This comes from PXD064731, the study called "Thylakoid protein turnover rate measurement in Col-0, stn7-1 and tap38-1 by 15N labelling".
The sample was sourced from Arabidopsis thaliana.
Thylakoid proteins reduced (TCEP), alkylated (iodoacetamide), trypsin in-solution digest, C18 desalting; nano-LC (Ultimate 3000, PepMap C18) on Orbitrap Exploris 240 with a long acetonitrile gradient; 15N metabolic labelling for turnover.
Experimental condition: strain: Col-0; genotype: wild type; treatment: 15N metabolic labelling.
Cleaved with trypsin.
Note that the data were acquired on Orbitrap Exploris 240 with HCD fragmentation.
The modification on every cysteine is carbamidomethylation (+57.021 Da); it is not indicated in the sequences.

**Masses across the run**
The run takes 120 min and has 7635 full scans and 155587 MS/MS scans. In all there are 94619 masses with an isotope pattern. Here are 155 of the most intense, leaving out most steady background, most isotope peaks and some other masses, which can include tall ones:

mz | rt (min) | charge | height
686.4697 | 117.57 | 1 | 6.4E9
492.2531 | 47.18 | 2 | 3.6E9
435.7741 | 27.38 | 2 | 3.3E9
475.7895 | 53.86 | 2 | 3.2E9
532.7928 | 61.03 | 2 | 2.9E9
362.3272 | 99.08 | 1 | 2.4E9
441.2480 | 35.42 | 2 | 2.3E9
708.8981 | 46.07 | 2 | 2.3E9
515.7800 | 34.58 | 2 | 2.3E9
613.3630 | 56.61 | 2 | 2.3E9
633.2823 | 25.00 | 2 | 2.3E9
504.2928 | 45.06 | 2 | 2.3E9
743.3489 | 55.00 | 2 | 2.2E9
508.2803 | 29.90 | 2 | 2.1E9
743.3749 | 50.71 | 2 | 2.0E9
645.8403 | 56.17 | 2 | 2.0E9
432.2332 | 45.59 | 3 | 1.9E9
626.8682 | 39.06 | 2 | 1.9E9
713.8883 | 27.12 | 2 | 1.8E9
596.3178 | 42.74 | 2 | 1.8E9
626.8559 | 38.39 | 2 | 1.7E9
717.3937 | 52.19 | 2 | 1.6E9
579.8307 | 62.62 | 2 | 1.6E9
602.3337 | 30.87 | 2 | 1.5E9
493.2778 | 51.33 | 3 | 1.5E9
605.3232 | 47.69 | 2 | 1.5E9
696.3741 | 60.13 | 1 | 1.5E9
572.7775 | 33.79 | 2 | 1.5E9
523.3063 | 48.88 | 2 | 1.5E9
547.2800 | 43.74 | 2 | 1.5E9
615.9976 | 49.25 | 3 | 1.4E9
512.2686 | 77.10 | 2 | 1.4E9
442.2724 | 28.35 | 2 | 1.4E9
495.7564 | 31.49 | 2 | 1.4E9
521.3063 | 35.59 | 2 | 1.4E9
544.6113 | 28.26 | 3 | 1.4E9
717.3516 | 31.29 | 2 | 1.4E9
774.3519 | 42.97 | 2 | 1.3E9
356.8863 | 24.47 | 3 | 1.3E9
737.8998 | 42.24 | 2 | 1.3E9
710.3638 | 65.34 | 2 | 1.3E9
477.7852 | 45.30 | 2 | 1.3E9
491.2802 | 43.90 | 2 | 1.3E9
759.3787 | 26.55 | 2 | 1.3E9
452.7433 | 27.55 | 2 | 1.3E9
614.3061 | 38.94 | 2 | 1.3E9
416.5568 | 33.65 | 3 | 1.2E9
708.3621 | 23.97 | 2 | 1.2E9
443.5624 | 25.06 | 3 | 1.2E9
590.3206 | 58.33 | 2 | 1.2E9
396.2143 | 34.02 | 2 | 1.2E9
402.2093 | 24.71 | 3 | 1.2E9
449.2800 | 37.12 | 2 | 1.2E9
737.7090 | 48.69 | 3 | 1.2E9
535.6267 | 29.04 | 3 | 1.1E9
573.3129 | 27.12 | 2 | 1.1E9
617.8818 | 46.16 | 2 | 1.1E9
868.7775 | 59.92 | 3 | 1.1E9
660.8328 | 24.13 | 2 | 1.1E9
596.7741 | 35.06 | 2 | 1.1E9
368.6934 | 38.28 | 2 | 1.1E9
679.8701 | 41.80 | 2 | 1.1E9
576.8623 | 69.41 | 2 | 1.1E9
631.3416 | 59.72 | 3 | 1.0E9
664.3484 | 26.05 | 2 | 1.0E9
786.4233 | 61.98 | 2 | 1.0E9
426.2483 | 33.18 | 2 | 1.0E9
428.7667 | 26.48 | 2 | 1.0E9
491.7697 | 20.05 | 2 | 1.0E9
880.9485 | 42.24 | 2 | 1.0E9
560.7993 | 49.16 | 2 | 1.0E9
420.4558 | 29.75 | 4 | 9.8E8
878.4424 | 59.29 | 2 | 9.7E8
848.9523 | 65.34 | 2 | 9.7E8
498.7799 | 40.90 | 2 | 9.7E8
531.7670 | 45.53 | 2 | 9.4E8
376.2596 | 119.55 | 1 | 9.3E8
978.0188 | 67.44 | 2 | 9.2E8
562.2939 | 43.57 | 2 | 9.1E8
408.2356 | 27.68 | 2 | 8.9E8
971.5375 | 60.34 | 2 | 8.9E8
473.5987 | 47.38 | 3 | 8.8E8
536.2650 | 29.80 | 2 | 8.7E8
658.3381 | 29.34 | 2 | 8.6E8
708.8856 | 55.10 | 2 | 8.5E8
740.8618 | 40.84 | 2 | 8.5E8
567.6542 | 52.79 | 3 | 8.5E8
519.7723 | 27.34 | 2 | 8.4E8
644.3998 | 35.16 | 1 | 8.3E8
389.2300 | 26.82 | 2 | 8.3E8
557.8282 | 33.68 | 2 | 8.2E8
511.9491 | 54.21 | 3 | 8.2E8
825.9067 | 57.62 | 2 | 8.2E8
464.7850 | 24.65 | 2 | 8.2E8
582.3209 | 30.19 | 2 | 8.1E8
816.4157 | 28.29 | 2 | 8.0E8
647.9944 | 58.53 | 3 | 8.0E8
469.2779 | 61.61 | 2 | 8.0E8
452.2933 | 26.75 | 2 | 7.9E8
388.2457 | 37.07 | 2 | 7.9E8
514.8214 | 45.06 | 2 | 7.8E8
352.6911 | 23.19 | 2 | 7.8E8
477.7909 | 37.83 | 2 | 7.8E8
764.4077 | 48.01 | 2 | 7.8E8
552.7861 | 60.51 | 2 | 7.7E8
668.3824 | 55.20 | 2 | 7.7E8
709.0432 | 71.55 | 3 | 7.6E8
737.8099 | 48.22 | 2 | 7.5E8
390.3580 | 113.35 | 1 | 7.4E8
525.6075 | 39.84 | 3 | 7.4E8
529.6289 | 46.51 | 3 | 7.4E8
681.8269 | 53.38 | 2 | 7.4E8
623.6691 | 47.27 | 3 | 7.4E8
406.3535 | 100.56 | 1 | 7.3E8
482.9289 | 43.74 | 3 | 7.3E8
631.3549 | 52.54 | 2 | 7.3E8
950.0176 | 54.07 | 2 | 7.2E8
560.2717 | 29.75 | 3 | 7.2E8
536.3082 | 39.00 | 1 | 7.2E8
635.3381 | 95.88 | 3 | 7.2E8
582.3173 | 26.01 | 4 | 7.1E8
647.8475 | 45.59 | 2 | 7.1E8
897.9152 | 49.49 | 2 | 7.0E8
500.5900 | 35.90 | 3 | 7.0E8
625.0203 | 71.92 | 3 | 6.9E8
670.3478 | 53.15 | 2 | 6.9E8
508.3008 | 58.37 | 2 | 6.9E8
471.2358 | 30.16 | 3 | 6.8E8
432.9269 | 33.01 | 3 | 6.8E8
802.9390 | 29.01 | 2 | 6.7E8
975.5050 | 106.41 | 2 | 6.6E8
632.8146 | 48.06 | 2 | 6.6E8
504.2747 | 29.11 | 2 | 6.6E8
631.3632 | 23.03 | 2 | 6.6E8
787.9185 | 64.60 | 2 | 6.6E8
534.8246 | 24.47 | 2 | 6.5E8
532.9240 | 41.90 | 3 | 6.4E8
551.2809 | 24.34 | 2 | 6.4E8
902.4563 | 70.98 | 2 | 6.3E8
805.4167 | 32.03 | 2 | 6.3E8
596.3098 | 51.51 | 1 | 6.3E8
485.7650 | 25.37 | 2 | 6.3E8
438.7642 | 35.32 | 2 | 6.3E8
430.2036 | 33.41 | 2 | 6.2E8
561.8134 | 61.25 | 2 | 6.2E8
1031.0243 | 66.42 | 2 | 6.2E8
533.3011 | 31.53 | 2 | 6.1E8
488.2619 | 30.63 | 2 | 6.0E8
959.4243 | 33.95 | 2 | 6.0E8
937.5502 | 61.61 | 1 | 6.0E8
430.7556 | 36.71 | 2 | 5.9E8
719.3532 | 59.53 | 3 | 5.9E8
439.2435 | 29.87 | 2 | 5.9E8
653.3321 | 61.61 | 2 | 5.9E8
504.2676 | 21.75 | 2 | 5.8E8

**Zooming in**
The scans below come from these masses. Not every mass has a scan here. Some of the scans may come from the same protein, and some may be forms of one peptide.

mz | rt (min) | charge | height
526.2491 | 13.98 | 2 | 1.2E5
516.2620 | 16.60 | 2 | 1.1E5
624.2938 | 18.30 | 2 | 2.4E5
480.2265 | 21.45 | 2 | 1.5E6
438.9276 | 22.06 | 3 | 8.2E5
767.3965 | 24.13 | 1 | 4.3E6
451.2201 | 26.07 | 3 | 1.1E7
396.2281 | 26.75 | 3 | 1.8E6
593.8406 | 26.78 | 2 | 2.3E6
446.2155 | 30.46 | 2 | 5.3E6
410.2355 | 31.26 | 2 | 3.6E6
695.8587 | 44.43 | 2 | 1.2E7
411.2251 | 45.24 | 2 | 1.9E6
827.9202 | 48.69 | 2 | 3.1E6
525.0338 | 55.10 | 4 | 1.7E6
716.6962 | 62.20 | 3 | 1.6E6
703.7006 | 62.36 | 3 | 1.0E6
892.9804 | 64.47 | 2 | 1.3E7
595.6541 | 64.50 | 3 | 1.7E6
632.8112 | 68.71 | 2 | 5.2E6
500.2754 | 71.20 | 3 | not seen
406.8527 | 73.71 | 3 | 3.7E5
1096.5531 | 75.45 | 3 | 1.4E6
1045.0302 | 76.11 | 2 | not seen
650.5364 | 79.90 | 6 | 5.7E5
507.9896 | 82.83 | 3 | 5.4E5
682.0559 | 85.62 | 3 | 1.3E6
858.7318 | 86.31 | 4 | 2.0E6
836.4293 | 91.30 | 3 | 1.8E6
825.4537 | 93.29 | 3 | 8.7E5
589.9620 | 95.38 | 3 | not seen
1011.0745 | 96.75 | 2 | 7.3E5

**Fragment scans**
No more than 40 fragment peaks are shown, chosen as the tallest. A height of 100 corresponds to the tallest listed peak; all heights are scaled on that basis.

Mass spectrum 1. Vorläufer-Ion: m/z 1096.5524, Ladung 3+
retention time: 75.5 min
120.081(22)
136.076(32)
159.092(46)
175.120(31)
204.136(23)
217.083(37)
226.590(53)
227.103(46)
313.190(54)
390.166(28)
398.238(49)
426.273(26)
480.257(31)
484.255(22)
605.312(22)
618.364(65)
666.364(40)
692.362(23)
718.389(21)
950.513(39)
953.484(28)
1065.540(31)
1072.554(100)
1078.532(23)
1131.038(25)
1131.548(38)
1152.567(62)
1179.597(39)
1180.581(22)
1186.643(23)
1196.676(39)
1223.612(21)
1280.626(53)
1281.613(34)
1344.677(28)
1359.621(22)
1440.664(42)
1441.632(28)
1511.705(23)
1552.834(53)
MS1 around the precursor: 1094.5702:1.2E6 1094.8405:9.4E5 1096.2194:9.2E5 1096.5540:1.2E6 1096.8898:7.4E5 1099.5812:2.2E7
Likeliest peptide: VSVNSIAWAPHELGLSLACGASDGNISVFSAR picked at isotope +2
Est. probability: 50%
Could also be: VSVN[Deamidated]SIAWAPHELGLSLACGASDGNISVFSAR picked at isotope +1 [40%]
A deamidated peptide is hard to tell from a heavier isotope of the unmodified one.
From: Protein transport protein SEC13 homolog A (SEC13A, Q9SRI1)
Annotation for the first candidate:
- imm(F), 120.081
- imm(W), 159.092
- y1, 175.120
- y4, 480.257
- y6, 666.364
- y9, 950.513
- y10, 1065.540
- y11, 1152.567
- y23^2, 1179.597
- y12, 1223.612
- y13, 1280.626
- y14, 1440.664
- y15, 1511.705

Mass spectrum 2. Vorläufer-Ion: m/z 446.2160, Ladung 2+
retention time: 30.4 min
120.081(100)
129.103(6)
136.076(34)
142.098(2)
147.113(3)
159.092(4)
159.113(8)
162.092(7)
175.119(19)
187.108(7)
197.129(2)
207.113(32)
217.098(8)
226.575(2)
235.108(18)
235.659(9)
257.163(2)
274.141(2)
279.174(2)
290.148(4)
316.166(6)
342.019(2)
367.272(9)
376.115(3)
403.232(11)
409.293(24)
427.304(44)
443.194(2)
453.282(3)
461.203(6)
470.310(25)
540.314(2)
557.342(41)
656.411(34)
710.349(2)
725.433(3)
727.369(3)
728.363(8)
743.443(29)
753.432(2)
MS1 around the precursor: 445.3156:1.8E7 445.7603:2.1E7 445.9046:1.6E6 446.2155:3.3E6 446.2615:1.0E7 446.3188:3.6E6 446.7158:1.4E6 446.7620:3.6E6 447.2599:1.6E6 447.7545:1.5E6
Likeliest peptide: [Acetyl]-M[Oxidation]GEILDR
Est. probability: 45%
Could also be: none
From: Inositol hexakisphosphate and diphosphoinositol-pentakisphosphate kinase VIP1 (VIP1, F4J8C6), if the peptide is right
Annotation:
- y1, 175.119
- y2, 290.148
- b3, 376.115
- y3, 403.232
Probably co-isolated: FSVSPVVR/2 at m/z 445.76, with b2 235.108, y4 470.310, y5 557.342, y6 656.411, y7 743.443

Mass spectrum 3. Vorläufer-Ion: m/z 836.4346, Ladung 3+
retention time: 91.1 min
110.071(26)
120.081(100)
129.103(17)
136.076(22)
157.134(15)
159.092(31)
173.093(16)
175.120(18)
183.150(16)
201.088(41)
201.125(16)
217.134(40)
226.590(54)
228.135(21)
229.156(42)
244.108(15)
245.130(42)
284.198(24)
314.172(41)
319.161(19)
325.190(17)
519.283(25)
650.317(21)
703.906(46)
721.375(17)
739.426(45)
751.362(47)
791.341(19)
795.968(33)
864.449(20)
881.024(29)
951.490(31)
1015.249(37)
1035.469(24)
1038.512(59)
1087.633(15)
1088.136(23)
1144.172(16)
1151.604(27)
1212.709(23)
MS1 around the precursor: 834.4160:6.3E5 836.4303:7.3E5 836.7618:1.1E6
Likeliest peptide: AELLQTLSDANAELSSLTMSLGDK
Est. probability: 90%
Could also be: none
From: 65-kDa microtubule-associated protein 1 (MAP65-1, Q9FLP0)
Annotation:
- y1-18, 129.103
- a2, 173.093
- b2, 201.088
- b3, 314.172
- y3, 319.161
- y5, 519.283
- y6, 650.317
- y7, 751.362
- y8, 864.449
- y9, 951.490
- y10, 1038.512
- y11, 1151.604

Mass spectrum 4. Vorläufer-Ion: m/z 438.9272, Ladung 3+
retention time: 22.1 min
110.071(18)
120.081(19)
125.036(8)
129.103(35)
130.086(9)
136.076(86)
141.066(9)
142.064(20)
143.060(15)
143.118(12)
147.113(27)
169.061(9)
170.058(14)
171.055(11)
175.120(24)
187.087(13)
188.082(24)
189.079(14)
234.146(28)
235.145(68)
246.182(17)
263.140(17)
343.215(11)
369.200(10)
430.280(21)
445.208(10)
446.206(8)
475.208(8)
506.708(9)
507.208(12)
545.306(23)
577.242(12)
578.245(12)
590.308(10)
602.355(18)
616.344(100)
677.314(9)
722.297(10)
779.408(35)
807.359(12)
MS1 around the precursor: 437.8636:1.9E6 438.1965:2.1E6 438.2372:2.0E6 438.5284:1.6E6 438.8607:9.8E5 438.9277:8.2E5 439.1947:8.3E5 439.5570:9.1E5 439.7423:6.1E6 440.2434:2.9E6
Likeliest peptide: KKVDEIGLADVK
Est. probability: 90%
Could also be: none
From: Protein COFACTOR ASSEMBLY OF COMPLEX C SUBUNIT B CCB2, chloroplastic (CCB2, Q9FJ81)
Annotation:
- b2^2, 129.103
- y1-17, 130.086
- y1, 147.113
- y2, 246.182
- y6, 602.355

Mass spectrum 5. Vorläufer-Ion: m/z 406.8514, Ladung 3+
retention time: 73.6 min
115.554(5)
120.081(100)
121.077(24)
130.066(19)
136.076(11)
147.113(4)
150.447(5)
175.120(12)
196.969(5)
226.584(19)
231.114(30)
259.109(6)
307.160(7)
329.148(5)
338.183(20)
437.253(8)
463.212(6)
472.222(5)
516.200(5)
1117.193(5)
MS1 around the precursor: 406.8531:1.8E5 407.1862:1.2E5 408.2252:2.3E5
Likeliest peptide: no peptide assigned

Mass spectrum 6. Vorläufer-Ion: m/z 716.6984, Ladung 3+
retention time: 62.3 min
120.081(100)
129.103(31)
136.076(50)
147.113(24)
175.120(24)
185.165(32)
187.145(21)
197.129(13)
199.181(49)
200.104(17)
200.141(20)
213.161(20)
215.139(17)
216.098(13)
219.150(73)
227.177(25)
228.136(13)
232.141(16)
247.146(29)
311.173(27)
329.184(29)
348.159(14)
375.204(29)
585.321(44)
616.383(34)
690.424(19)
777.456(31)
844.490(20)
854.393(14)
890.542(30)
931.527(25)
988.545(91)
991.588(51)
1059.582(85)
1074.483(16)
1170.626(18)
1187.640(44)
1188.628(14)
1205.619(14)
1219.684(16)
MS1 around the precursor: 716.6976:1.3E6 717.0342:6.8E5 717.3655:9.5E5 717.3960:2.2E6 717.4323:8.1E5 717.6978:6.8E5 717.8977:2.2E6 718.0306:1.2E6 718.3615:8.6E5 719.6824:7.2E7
Likeliest peptide: VN[Deamidated]GFLLVASTAGYAYSDKDR
Est. probability: 40%
Could also be: VNGFLLVASTAGYAYSDKDR picked at isotope +1 [10%]
A deamidated peptide is hard to tell from a heavier isotope of the unmodified one.
From: Protein COFACTOR ASSEMBLY OF COMPLEX C SUBUNIT B CCB2, chloroplastic (CCB2, Q9FJ81), if the peptide is right
Annotation for the first candidate:
- imm(F), 120.081
- imm(Y), 136.076
- y1, 175.120
- y7, 854.393
- y9, 1074.483

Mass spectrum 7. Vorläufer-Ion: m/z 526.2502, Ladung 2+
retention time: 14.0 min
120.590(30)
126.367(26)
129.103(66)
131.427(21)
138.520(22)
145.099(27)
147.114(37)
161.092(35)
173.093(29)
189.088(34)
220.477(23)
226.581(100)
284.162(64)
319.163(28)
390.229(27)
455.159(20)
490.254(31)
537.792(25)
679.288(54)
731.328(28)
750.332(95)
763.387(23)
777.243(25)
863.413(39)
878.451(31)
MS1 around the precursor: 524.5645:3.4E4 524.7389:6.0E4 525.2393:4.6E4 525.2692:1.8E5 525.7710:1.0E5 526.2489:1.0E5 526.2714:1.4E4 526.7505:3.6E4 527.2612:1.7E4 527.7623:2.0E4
Likeliest peptide: STIASGSEDGK
Est. probability: 95%
Could also be: none
From: Protein transport protein SEC13 homolog A (SEC13A, Q9SRI1)
Annotation:
- y1-18, 129.103
- y1, 147.114
- a2, 161.092
- b2, 189.088
- b3-18, 284.162
- y3, 319.163
- y7, 679.288
- y8, 750.332
- y9, 863.413

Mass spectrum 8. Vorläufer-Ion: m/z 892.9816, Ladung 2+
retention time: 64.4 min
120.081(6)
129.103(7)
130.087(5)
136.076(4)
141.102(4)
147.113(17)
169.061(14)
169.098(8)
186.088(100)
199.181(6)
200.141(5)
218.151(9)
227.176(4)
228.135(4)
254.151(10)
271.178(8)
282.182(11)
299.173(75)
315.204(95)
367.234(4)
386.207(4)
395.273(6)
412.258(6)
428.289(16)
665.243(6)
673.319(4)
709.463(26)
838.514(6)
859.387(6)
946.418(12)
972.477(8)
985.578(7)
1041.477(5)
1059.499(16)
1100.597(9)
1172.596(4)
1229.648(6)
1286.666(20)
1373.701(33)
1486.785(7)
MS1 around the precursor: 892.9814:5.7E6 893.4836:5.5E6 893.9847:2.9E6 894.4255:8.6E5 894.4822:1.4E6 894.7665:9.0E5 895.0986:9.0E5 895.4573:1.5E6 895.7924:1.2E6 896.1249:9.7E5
Likeliest peptide: ANLLSGEDFEPALIPAK
Est. probability: 99%
Could also be: none
From: Calnexin homolog 1 (CNX1, P29402)
Annotation:
- imm(F), 120.081
- y1-18, 129.103
- y1-17, 130.087
- internal PA-28, 141.102
- y1, 147.113
- b2-17, 169.061
- internal PA, 169.098
- b2, 186.088
- internal LL-28, 199.181
- y2-18, 200.141
- y2, 218.151
- internal LL, 227.176
- internal NL, 228.135
- a3, 271.178
- internal PAL, 282.182
- b3, 299.173
- y3, 315.204
- b4, 412.258
- y4, 428.289
- y7, 709.463
- y8, 838.514
- y9, 985.578
- y10, 1100.597
- y11, 1229.648
- y12, 1286.666
- y13, 1373.701
- y14, 1486.785

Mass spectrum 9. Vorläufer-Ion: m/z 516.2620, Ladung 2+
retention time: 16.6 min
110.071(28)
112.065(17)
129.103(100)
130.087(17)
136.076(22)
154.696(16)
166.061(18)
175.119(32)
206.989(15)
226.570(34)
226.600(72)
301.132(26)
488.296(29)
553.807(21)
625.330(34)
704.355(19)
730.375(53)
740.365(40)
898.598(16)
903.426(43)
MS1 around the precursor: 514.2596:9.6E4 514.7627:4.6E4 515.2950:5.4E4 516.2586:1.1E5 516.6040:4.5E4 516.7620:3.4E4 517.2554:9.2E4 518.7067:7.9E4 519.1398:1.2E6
Likeliest peptide: unidentified

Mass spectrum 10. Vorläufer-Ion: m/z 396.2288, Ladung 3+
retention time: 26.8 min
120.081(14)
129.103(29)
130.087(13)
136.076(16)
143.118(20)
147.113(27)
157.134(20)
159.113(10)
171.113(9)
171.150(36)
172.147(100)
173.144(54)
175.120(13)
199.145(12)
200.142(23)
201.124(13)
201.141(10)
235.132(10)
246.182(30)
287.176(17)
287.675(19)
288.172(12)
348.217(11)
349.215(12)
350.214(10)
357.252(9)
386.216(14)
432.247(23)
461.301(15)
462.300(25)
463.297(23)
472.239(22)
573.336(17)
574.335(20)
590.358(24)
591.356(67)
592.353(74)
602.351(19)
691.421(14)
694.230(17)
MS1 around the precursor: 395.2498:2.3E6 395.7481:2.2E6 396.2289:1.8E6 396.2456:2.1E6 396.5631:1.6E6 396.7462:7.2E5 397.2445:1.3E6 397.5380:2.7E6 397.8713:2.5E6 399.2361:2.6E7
Relative to scan 4, this peptide measures about 128.10 Da lighter. The peaks in common include that scan's y1, y2 and y6.
Likeliest peptide: KVDEIGLADVK
Est. probability: 99%
Could also be: none
From: Protein COFACTOR ASSEMBLY OF COMPLEX C SUBUNIT B CCB2, chloroplastic (CCB2, Q9FJ81)
Annotation:
- y1-18, 129.103
- y1-17, 130.087
- y1, 147.113
- y2, 246.182
- y7-18^2, 349.215
- y4, 432.247
- b4, 472.239
- y6, 602.351

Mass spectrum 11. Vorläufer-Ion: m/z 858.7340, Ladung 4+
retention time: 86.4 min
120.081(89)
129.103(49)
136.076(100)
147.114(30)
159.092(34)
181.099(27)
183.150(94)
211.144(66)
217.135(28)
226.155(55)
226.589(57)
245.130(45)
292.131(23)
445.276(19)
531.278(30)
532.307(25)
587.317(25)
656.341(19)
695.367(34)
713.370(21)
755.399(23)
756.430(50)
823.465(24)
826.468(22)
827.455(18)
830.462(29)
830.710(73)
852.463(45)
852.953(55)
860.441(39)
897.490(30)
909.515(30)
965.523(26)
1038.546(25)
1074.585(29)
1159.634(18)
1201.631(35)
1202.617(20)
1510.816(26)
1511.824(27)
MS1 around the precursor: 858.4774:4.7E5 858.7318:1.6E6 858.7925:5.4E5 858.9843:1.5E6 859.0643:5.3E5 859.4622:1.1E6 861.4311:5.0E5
Likeliest peptide: LPPFITNLFAFLQPKPPPATIDANAPKPTGEK picked at isotope +1
Est. probability: 35%
Could also be: LPPFITNLFAFLQPKPPPATIDAN[Deamidated]APKPTGEK [15%]
From: Uncharacterized protein (AXX17_At3g46660, A0A384KXG3), if the peptide is right
Annotation for the first candidate:
- imm(F), 120.081
- y1-18, 129.103
- y1, 147.114
- a2, 183.150
- b2, 211.144
- y5, 531.278
- y15^2, 755.399
- y7, 756.430
- y8, 827.455
- y17^2, 852.463

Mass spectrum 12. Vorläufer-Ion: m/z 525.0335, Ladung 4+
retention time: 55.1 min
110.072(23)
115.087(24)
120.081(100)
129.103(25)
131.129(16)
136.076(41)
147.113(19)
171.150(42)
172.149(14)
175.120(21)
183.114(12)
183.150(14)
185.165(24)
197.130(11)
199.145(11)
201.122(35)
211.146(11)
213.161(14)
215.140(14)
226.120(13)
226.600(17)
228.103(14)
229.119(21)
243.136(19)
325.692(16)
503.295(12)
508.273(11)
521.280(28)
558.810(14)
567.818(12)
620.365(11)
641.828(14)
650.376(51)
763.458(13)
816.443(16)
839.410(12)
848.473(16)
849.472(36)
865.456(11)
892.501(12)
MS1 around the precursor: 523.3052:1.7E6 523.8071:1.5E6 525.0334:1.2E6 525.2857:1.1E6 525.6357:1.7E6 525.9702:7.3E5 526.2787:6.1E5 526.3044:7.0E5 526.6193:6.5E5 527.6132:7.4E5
Likeliest peptide: KPFLVNELDPQYLLHDR
Est. probability: 60%
Could also be: none
From: Inositol hexakisphosphate and diphosphoinositol-pentakisphosphate kinase VIP1 (VIP1, F4J8C6) (or a close relative), if the peptide is right
Annotation:
- imm(H), 110.072
- imm(F), 120.081
- imm(Y), 136.076
- y1, 175.120
- y8^2, 521.280
- y6, 816.443

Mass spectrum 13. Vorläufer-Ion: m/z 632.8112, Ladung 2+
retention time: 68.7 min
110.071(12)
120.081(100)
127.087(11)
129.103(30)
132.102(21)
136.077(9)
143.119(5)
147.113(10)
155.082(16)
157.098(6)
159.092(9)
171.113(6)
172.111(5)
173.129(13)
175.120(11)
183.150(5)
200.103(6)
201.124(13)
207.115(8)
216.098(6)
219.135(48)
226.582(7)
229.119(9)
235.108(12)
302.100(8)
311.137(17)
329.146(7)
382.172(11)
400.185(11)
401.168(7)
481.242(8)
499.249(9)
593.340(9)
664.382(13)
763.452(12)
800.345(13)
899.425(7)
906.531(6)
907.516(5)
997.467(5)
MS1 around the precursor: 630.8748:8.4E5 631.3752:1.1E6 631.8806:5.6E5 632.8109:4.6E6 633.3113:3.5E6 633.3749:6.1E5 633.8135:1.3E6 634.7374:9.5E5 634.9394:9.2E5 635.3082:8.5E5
Likeliest peptide: unassigned

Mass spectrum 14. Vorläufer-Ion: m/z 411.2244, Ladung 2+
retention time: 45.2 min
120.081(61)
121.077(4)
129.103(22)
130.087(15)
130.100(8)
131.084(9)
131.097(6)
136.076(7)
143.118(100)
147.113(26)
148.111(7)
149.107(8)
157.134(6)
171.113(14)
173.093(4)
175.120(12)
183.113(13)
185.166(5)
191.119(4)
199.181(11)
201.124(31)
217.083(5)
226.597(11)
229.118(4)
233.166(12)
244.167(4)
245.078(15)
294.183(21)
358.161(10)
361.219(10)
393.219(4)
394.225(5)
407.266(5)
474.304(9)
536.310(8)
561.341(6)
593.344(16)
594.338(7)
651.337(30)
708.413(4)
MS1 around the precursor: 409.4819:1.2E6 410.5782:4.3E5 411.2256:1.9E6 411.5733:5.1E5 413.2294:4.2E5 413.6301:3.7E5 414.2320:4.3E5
Likeliest peptide: GLDELFK
Est. probability: 45%
Could also be: GIDEIFK [45%]; IGDEFLK [10%]
From: Inositol hexakisphosphate and diphosphoinositol-pentakisphosphate kinase VIP1 (VIP1, F4J8C6) (or a close relative)
Annotation for the first candidate:
- imm(F), 120.081
- y1-18, 129.103
- y1-17, 130.087
- a2, 143.118
- y1, 147.113
- b2, 171.113
- internal LD-28, 201.124
- internal DE-28, 217.083
- internal LD, 229.118
- internal DE, 245.078
- y2, 294.183
- internal LDE, 358.161
- y3, 407.266
- y4, 536.310
- y5, 651.337

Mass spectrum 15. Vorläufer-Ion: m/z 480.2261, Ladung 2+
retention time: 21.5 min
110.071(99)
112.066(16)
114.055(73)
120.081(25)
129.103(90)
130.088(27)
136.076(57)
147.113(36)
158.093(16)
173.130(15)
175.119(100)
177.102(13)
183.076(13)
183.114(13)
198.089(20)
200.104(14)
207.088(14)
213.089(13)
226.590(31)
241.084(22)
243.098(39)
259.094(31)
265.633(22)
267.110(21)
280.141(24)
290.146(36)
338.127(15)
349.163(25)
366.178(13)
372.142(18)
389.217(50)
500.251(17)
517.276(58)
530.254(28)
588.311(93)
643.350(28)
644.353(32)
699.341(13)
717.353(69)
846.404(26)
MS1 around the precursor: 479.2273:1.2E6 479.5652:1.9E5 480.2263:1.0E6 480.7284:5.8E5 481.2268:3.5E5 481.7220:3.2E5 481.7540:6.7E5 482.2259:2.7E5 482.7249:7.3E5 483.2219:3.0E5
Likeliest peptide: [Acetyl]-AEEAQVDR
Est. probability: 99%
Could also be: none
From: Uncharacterized protein (AXX17_At3g46660, A0A384KXG3)
Annotation:
- b1, 114.055
- y1-17, 158.093
- y1, 175.119
- internal AQ, 200.104
- internal EE-18, 241.084
- b2, 243.098
- internal EE, 259.094
- y2, 290.146
- b3, 372.142
- y3, 389.217
- y4-17, 500.251
- y4, 517.276
- y5, 588.311
- y6-18, 699.341
- y6, 717.353
- y7, 846.404

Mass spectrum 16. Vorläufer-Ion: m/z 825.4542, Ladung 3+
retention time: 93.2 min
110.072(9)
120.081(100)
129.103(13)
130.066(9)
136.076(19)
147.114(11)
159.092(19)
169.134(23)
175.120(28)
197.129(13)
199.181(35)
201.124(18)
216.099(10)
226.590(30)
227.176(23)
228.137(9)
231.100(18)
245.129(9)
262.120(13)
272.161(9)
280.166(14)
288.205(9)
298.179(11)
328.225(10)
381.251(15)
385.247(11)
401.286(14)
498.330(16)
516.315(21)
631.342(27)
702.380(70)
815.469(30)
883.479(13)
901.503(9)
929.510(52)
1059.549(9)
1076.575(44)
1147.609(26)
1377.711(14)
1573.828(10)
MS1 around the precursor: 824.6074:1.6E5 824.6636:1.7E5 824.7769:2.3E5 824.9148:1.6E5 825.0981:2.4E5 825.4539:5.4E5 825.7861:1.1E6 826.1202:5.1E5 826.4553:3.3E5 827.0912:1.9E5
Likeliest peptide: LLTAVSQSTPVTEAFNLADDILR
Est. probability: 90%
Could also be: none
From: Cell division protein FtsZ homolog 2-1, chloroplastic (FTSZ2-1, O82533)
Annotation:
- imm(F), 120.081
- internal PV-28, 169.134
- y1, 175.120
- internal PV, 197.129
- a2, 199.181
- internal VT, 201.124
- internal SQ, 216.099
- b2, 227.176
- internal NL, 228.137
- internal TE, 231.100
- internal FN, 262.120
- internal TAV, 272.161
- internal TPV-18, 280.166
- y2, 288.205
- internal TPV, 298.179
- b3, 328.225
- b4-18, 381.251
- internal LTAV, 385.247
- y3, 401.286
- b5, 498.330
- y4, 516.315
- y5, 631.342
- y6, 702.380
- y7, 815.469
- b9, 901.503
- y8, 929.510
- y9-17, 1059.549
- y9, 1076.575
- y10, 1147.609
- y12, 1377.711
- y14, 1573.828

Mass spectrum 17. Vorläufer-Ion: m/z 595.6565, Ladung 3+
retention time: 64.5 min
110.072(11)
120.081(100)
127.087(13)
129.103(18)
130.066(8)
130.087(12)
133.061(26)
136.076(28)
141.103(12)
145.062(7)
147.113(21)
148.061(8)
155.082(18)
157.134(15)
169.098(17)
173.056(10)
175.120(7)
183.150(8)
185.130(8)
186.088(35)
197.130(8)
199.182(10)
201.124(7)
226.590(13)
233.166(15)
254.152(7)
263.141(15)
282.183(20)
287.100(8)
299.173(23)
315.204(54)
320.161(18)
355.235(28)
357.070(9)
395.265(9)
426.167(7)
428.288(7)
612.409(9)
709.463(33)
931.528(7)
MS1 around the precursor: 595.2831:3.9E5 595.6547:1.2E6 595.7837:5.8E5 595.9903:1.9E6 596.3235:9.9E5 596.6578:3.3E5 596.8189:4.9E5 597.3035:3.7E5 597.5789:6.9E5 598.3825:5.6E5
Same neutral mass as scan 8, at another charge and at about the same time. Recurring here: scan 8's b2, b3, y1, y3, y4 and y7.
Likeliest peptide: ANLLSGEDFEPALIPAK
Est. probability: 90%
Could also be: none
From: Calnexin homolog 1 (CNX1, P29402)
Annotation:
- imm(F), 120.081
- y1-18, 129.103
- y1-17, 130.087
- internal PA-28, 141.103
- internal SG, 145.062
- y1, 147.113
- internal AL-28, 157.134
- internal PA, 169.098
- internal AL, 185.130
- b2, 186.088
- y2-17, 201.124
- internal PAL, 282.183
- b3, 299.173
- y3, 315.204
- y7^2, 355.235
- internal PALI, 395.265
- y4, 428.288
- y6, 612.409
- y7, 709.463

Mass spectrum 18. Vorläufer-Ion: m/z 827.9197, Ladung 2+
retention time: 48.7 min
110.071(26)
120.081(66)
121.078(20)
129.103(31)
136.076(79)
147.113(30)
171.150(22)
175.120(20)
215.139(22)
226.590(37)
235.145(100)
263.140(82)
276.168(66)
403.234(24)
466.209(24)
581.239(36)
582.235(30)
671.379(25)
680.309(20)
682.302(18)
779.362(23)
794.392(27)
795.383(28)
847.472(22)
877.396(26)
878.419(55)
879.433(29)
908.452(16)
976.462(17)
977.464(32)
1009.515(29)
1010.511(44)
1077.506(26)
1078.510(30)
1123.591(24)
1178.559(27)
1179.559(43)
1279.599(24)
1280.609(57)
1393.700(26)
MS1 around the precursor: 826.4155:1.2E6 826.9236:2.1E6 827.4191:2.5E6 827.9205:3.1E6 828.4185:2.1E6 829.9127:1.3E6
Likeliest peptide: VYLTTTVEEDLDTR
Est. probability: 99%
Could also be: none
From: Furry (F13G24.260, Q9SD78)
Annotation:
- imm(Y), 136.076
- y1, 175.120
- a2, 235.145
- b2, 263.140
- y2, 276.168
- y7, 877.396
- y8, 976.462
- y9, 1077.506
- y9+i, 1078.510
- y10, 1178.559
- y11, 1279.599

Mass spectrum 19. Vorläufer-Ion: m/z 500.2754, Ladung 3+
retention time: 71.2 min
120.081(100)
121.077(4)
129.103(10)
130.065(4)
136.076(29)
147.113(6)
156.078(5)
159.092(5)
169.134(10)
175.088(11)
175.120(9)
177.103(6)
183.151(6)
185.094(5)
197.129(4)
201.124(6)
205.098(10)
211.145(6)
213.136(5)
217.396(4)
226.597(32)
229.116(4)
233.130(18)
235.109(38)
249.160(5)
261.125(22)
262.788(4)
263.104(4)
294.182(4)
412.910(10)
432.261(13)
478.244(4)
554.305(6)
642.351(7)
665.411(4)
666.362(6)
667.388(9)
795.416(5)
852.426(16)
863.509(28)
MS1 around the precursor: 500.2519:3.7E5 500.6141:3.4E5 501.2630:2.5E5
Likeliest peptide: DFPYLPVLEHLR
Est. probability: 99%
Could also be: none
From: 187-kDa microtubule-associated protein AIR9 (AIR9, F4IIU4)
Annotation:
- imm(F), 120.081
- imm(Y), 136.076
- internal PV-28, 169.134
- y1, 175.120
- internal LP-28, 183.151
- internal PV, 197.129
- internal LP, 211.145
- y3^2, 213.136
- internal PY-28, 233.130
- a2, 235.109
- internal PY, 261.125
- b2, 263.104
- y10^3, 412.910
- y7^2, 432.261
- y4, 554.305
- y5, 667.388
- y7, 863.509

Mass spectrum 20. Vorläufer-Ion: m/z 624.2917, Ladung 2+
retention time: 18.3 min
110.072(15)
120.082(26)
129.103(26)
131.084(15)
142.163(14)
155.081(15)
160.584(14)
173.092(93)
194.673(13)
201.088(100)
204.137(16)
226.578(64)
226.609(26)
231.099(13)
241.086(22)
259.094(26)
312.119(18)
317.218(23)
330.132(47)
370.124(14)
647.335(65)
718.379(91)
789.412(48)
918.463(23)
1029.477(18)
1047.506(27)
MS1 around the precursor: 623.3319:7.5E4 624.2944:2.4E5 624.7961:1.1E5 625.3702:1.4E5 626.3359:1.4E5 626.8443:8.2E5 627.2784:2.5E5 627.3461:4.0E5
Likeliest peptide: AEEEAAGSADGLK
Est. probability: 98%
Could also be: none
From: Calnexin homolog 1 (CNX1, P29402)
Annotation:
- y1-18, 129.103
- a2, 173.092
- b2, 201.088
- internal EE-28, 231.099
- internal EE-18, 241.086
- internal EE, 259.094
- b3-18, 312.119
- y3, 317.218
- b3, 330.132
- y7, 647.335
- y8, 718.379
- y9, 789.412
- y10, 918.463
- y11-18, 1029.477
- y11, 1047.506

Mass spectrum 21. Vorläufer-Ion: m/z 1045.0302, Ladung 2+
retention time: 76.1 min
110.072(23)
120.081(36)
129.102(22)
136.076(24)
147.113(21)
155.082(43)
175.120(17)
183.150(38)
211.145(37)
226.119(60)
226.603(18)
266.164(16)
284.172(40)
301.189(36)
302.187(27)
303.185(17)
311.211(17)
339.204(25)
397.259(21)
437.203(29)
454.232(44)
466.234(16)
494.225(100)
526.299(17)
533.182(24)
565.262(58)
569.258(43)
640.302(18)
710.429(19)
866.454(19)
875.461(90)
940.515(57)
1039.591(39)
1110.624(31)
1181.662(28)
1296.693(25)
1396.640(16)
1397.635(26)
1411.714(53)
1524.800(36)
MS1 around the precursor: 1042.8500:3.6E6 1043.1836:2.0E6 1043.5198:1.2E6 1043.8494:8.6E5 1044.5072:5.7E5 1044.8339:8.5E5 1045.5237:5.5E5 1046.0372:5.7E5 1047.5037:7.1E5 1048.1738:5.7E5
Likeliest peptide: [Gln->pyro-Glu]-QDLPGALDDAAVTEALELHK
Est. probability: 99%
Could also be: none
From: ADP-ribosylation factor 3 (ARF3, P40940)
Annotation:
- imm(H), 110.072
- y1-18, 129.102
- y1, 147.113
- internal PG, 155.082
- internal LP-28, 183.150
- internal LP, 211.145
- internal PGA, 226.119
- y2-18, 266.164
- y2, 284.172
- internal LPGA, 339.204
- y3, 397.259
- b4, 437.203
- internal PGALD, 454.232
- a5, 466.234
- b5, 494.225
- y4, 526.299
- b6, 565.262
- internal PGALDD, 569.258
- y6, 710.429
- y17-18^2, 866.454
- y17^2, 875.461
- y8, 940.515
- y9, 1039.591
- y10, 1110.624
- y11, 1181.662
- y12, 1296.693
- y13, 1411.714
- y14, 1524.800

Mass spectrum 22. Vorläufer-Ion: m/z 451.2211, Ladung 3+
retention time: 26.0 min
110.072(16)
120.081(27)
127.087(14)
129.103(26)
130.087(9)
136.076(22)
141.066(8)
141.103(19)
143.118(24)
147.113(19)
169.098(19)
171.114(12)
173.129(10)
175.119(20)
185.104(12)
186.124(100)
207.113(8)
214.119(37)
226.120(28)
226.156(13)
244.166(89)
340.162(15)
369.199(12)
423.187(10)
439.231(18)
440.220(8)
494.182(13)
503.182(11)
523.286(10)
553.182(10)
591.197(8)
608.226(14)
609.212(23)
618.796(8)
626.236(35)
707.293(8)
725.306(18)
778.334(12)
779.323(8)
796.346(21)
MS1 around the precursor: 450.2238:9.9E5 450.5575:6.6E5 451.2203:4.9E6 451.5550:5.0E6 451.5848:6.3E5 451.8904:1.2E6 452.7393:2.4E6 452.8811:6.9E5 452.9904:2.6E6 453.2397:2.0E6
Likeliest peptide: KDNVVQMM[Oxidation]NEK
Est. probability: 35%
Could also be: KDNVVQM[Oxidation]MNEK [25%]
These differ only in where the modification sits.
From: Furry (F13G24.260, Q9SD78), if the peptide is right
Annotation for the first candidate:
- y1-18, 129.103
- y1-17, 130.087
- y1, 147.113
- b2-18, 226.120
- b3-18, 340.162
- b4-18, 439.231
- b4-17, 440.220
- y6-18, 778.334
- y6, 796.346

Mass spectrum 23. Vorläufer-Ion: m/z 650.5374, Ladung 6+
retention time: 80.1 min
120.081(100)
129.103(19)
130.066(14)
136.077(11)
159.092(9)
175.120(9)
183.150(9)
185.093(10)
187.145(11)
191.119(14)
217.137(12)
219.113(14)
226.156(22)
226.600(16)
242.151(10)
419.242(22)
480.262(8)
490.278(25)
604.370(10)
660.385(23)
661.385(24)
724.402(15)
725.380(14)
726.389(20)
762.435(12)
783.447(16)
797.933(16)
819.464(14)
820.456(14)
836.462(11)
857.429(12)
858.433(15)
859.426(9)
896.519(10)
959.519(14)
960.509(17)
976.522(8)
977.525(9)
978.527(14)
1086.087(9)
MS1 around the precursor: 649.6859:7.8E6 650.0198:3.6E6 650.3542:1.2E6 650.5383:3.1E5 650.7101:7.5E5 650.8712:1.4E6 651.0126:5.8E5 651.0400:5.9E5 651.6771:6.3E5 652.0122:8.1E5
Likeliest peptide: LPPFITNLFAFLQPKPPPATIDANAPKPTGEKEPLK
Est. probability: 60%
Could also be: none
From: Uncharacterized protein (AXX17_At3g46660, A0A384KXG3), if the peptide is right
Annotation:
- imm(F), 120.081
- y1-18, 129.103
- a2, 183.150
- y21^3, 724.402
- b7, 783.447
- y15^2, 797.933

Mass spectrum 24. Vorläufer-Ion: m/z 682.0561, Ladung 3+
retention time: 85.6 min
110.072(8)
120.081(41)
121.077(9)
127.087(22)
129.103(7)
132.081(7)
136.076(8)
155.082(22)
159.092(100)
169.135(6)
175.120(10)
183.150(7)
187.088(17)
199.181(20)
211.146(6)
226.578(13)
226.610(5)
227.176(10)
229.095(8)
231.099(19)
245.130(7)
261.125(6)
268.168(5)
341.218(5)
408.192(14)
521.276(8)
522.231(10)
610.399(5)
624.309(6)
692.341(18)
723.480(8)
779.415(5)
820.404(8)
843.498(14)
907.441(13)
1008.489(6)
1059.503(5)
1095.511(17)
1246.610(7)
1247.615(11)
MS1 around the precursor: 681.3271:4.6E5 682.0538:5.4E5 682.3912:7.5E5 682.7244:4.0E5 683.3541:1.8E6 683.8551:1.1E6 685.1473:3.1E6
Likeliest peptide: ILGGIGIVILSTSQGIMTDR
Est. probability: 99%
Could also be: none
From: Small ribosomal subunit protein uS8c (rps8, P56801)
Annotation:
- y1, 175.120
- a2, 199.181
- b2, 227.176
- b4, 341.218
- y4, 522.231
- y6, 692.341
- b8, 723.480
- y7, 820.404
- y8, 907.441
- y9, 1008.489
- y10, 1095.511

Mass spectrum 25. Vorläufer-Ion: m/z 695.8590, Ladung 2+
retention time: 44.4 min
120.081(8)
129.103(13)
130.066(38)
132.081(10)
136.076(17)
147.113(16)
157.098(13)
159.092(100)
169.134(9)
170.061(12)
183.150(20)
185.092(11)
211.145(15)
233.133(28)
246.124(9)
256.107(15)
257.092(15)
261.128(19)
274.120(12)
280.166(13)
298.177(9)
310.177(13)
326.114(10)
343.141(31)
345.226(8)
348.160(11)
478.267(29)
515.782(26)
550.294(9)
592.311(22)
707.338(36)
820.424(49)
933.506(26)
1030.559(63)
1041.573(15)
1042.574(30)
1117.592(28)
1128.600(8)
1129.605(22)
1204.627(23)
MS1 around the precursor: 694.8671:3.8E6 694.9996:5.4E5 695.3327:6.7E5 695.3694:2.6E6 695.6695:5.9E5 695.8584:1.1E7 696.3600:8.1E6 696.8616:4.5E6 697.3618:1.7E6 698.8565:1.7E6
Likeliest peptide: WSSPLIDNPAYK
Est. probability: 99%
Could also be: none
From: Calnexin homolog 1 (CNX1, P29402) (or a close relative)
Annotation:
- y1-18, 129.103
- imm(Y), 136.076
- y1, 147.113
- internal SP-28, 157.098
- imm(W), 159.092
- internal PL-28, 183.150
- internal SP, 185.092
- internal PL, 211.145
- a2, 246.124
- b2-18, 256.107
- b2, 274.120
- internal SPL-18, 280.166
- internal SPL, 298.177
- y2, 310.177
- b3-18, 343.141
- y4, 478.267
- y9^2, 515.782
- y10-18^2, 550.294
- y5, 592.311
- y6, 707.338
- y7, 820.424
- y8, 933.506
- y9, 1030.559
- y10, 1117.592
- y11, 1204.627
Probably co-isolated: M[Oxidation]ISPSNIAVDIGR/2 at m/z 694.87, with b2 261.128, y3 345.226, b3 348.160, y10 1041.573, y11 1128.600

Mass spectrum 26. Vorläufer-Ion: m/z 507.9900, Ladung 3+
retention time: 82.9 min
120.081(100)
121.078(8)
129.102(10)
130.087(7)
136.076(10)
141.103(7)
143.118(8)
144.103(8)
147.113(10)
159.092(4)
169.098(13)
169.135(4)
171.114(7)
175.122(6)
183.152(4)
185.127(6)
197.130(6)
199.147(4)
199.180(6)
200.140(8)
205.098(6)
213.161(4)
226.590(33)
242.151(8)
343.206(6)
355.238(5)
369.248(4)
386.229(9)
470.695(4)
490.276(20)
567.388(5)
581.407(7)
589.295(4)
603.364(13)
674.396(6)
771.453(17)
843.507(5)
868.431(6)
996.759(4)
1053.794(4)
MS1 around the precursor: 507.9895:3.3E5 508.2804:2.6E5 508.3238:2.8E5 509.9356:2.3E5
Likeliest peptide: VAALILVAPAIFAPR
Est. probability: 99%
Could also be: none
From: Alpha/beta-Hydrolases superfamily protein (At3g10840, A4IJ41)
Annotation:
- imm(F), 120.081
- internal AP-28, 141.103
- a2, 143.118
- internal AP, 169.098
- b2, 171.114
- y1, 175.122
- internal AL, 185.127
- internal LV, 213.161
- b3, 242.151
- y3, 343.206
- b4, 355.238
- y7^2, 386.229
- y4, 490.276
- b6, 581.407
- y5, 603.364
- y6, 674.396
- y7, 771.453

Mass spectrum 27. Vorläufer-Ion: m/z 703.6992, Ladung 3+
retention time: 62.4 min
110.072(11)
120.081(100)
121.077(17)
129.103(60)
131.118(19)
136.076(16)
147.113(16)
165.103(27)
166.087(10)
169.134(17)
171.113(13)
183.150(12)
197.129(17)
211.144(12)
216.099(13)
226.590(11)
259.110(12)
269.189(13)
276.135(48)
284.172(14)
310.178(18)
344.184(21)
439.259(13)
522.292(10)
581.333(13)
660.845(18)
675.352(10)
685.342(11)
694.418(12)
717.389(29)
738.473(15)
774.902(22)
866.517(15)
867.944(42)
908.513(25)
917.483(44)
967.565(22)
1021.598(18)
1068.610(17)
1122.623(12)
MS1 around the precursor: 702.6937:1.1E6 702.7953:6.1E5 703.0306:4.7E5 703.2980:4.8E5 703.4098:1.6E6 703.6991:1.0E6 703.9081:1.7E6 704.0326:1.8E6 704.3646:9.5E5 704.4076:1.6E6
Likeliest peptide: FQVWDLGGQTSIRPYWR
Est. probability: 90%
Could also be: none
From: ADP-ribosylation factor 3 (ARF3, P40940)
Annotation:
- imm(F), 120.081
- imm(Y), 136.076
- b2-17, 259.110
- b2, 276.135
- y11^2, 660.845
- y12^2, 717.389
- y13^2, 774.902
- y14^2, 867.944
- y15^2, 917.483
Probably co-isolated: LGSQLDVLASIKY/2 at m/z 703.90, with b2 171.113, y2 310.178, y5 581.333, y6 694.418, y8 908.513, y9 1021.598

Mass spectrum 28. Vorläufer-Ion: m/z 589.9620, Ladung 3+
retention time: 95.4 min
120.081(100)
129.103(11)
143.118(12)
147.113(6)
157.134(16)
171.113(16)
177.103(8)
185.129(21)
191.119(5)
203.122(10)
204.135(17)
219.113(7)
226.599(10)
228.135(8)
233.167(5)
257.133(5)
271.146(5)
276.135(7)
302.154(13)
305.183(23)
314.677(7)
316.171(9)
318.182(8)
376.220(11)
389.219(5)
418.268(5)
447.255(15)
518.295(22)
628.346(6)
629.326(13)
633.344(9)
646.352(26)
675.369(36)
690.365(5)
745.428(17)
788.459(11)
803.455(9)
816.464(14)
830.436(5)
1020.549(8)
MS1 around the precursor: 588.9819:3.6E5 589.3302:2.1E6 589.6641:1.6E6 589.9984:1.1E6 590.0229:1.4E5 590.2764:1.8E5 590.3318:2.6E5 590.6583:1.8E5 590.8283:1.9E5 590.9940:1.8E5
Likeliest peptide: AIMAN[Deamidated]AGSSLM[Oxidation]GIGTATGK
Est. probability: 70%
Could also be: AIMANAGSSLM[Oxidation]GIGTATGK picked at isotope +1 [10%]
A deamidated peptide is hard to tell from a heavier isotope of the unmodified one.
From: Cell division protein FtsZ homolog 2-1, chloroplastic (FTSZ2-1, O82533) (or a close relative)
Annotation for the first candidate:
- y1-18, 129.103
- y1, 147.113
- a2, 157.134
- b2, 185.129
- y2, 204.135
- y3, 305.183
- b3, 316.171
- y4, 376.220

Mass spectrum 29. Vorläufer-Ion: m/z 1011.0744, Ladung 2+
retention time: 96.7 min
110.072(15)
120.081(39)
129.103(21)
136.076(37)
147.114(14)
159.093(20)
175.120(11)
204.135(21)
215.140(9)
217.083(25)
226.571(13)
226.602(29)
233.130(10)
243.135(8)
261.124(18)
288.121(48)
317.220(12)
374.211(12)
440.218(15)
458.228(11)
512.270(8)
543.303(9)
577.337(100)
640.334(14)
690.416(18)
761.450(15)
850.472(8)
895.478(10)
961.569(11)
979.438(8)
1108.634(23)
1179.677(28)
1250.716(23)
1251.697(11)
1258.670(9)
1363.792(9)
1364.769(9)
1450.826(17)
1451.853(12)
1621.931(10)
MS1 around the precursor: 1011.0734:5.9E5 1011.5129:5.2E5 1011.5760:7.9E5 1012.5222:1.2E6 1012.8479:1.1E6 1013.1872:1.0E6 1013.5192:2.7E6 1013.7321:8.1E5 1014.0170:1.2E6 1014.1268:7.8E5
Likeliest peptide: SEALGLSLAAFSIALPYIGK
Est. probability: 99%
Could also be: none
From: Protein COFACTOR ASSEMBLY OF COMPLEX C SUBUNIT B CCB2, chloroplastic (CCB2, Q9FJ81)
Annotation:
- imm(F), 120.081
- y1-18, 129.103
- imm(Y), 136.076
- y1, 147.114
- y2, 204.135
- b2, 217.083
- internal PY-28, 233.130
- internal PY, 261.124
- b3, 288.121
- y3, 317.220
- b5-18, 440.218
- b5, 458.228
- y5, 577.337
- b7-18, 640.334
- y6, 690.416
- y7, 761.450
- b10-18, 895.478
- y9, 961.569
- y10, 1108.634
- y11, 1179.677
- y12, 1250.716
- y13, 1363.792
- y14, 1450.826

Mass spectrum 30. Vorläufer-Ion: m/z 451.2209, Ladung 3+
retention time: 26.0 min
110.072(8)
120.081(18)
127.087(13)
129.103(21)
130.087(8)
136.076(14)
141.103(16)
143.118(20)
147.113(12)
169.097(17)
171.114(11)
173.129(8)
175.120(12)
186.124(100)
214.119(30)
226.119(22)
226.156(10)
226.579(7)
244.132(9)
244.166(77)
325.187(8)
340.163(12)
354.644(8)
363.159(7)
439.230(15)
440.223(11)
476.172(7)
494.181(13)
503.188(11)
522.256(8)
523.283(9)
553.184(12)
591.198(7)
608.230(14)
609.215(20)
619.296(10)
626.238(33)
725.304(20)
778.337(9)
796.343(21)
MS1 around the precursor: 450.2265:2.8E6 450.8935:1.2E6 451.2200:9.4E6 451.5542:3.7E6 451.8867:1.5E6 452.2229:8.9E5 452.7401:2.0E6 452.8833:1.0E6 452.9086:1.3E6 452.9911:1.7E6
Likeliest peptide: KDNVVQMM[Oxidation]NEK
Est. probability: 55%
Could also be: KDNVVQM[Oxidation]MNEK [35%]
These differ only in where the modification sits.
From: Furry (F13G24.260, Q9SD78)
Annotation for the first candidate:
- y1-18, 129.103
- y1-17, 130.087
- y1, 147.113
- b2-18, 226.119
- b2, 244.132
- b3-18, 340.163
- b4-18, 439.230
- y6-18, 778.337
- y6, 796.343

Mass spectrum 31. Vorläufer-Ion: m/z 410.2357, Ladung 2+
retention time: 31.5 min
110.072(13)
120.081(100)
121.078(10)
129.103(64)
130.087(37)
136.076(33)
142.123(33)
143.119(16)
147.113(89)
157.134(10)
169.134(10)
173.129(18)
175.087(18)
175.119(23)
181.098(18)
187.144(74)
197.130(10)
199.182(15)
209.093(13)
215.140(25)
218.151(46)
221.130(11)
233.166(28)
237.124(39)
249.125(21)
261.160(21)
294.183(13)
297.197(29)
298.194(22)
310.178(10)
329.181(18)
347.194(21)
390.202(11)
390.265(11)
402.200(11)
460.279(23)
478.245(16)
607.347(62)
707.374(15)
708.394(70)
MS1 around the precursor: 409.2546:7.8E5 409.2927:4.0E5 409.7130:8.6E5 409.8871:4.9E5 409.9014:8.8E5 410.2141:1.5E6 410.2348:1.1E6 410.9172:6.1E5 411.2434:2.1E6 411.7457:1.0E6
Likeliest peptide: unassigned

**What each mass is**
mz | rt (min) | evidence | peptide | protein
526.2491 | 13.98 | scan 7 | STIASGSEDGK | SEC13A
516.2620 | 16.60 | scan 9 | unlabelled | -
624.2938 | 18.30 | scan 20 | AEEEAAGSADGLK | CNX1
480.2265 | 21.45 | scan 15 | [Acetyl]-AEEAQVDR | Uncharacterized protein (A0A384KXG3)
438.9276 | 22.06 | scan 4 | KKVDEIGLADVK | CCB2
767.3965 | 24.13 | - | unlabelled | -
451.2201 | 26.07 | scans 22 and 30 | KDNVVQMM[Oxidation]NEK (site uncertain) | F13G24.260
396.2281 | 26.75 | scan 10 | KVDEIGLADVK | CCB2
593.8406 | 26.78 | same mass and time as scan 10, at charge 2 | KVDEIGLADVK | CCB2
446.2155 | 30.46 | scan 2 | [Acetyl]-M[Oxidation]GEILDR (only a guess) | VIP1, if the peptide is right
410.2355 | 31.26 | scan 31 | unlabelled | -
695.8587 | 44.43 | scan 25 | WSSPLIDNPAYK | CNX1 (or a close relative)
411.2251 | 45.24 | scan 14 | GLDELFK (I or L uncertain) | VIP1 (or a close relative)
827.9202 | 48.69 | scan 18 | VYLTTTVEEDLDTR | F13G24.260
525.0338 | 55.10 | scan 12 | KPFLVNELDPQYLLHDR (uncertain) | VIP1 (or a close relative), if the peptide is right
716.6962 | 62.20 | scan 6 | VN[Deamidated]GFLLVASTAGYAYSDKDR (only a guess) | CCB2, if the peptide is right
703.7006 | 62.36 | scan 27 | FQVWDLGGQTSIRPYWR | ARF3
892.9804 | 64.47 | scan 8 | ANLLSGEDFEPALIPAK | CNX1
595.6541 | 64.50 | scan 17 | ANLLSGEDFEPALIPAK | CNX1
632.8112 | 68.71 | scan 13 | unlabelled | -
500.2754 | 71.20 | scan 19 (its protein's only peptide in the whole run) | DFPYLPVLEHLR | AIR9 (rests on one peptide)
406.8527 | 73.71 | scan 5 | unlabelled | -
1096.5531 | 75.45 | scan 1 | VSVNSIAWAPHELGLSLACGASDGNISVFSAR picked at isotope +2 (uncertain) | SEC13A
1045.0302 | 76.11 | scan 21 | [Gln->pyro-Glu]-QDLPGALDDAAVTEALELHK | ARF3
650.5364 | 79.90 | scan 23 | LPPFITNLFAFLQPKPPPATIDANAPKPTGEKEPLK (uncertain) | Uncharacterized protein (A0A384KXG3), if the peptide is right
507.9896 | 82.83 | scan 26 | VAALILVAPAIFAPR | Alpha/beta-Hydrolases superfamily protein (A4IJ41)
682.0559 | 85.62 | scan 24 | ILGGIGIVILSTSQGIMTDR | rps8
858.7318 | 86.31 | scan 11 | LPPFITNLFAFLQPKPPPATIDANAPKPTGEK picked at isotope +1 (only a guess) | Uncharacterized protein (A0A384KXG3), if the peptide is right
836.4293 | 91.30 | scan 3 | AELLQTLSDANAELSSLTMSLGDK | MAP65-1
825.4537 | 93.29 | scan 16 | LLTAVSQSTPVTEAFNLADDILR | FTSZ2-1
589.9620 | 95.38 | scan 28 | AIMAN[Deamidated]AGSSLM[Oxidation]GIGTATGK (uncertain) | FTSZ2-1 (or a close relative)
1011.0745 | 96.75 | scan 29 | SEALGLSLAAFSIALPYIGK | CCB2

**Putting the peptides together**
- Scans 1 and 7: 2 peptides of Protein transport protein SEC13 homolog A (SEC13A, Q9SRI1). These scans cover residues 104-135 and 227-237 of its 302 residues.
- Scans 4, 10 and 29: 3 peptides of Protein COFACTOR ASSEMBLY OF COMPLEX C SUBUNIT B CCB2, chloroplastic (CCB2, Q9FJ81). These scans cover residues 93-112 and 193-204 of its 275 residues. Scan 6 may belong here too.
- Scans 8, 17, 20 and 25: 3 peptides of Calnexin homolog 1 (CNX1, P29402). These scans cover residues 205-221, 330-341 and 414-426 of its 530 residues. 1 of the peptides could also come from a close relative.
- Scans 16 and 28: 2 peptides of Cell division protein FtsZ homolog 2-1, chloroplastic (FTSZ2-1, O82533). These scans cover residues 278-300 and 325-343 of its 478 residues. 1 of the peptides could also come from a close relative.
- Scans 18 and 30: 2 peptides of Furry (F13G24.260, Q9SD78). These scans cover residues 91-101 and 112-125 of its 131 residues. Scan 22 may belong here too.
- Scans 21 and 27: 2 peptides of ADP-ribosylation factor 3 (ARF3, P40940). These scans cover residues 63-79 and 128-147 of its 182 residues.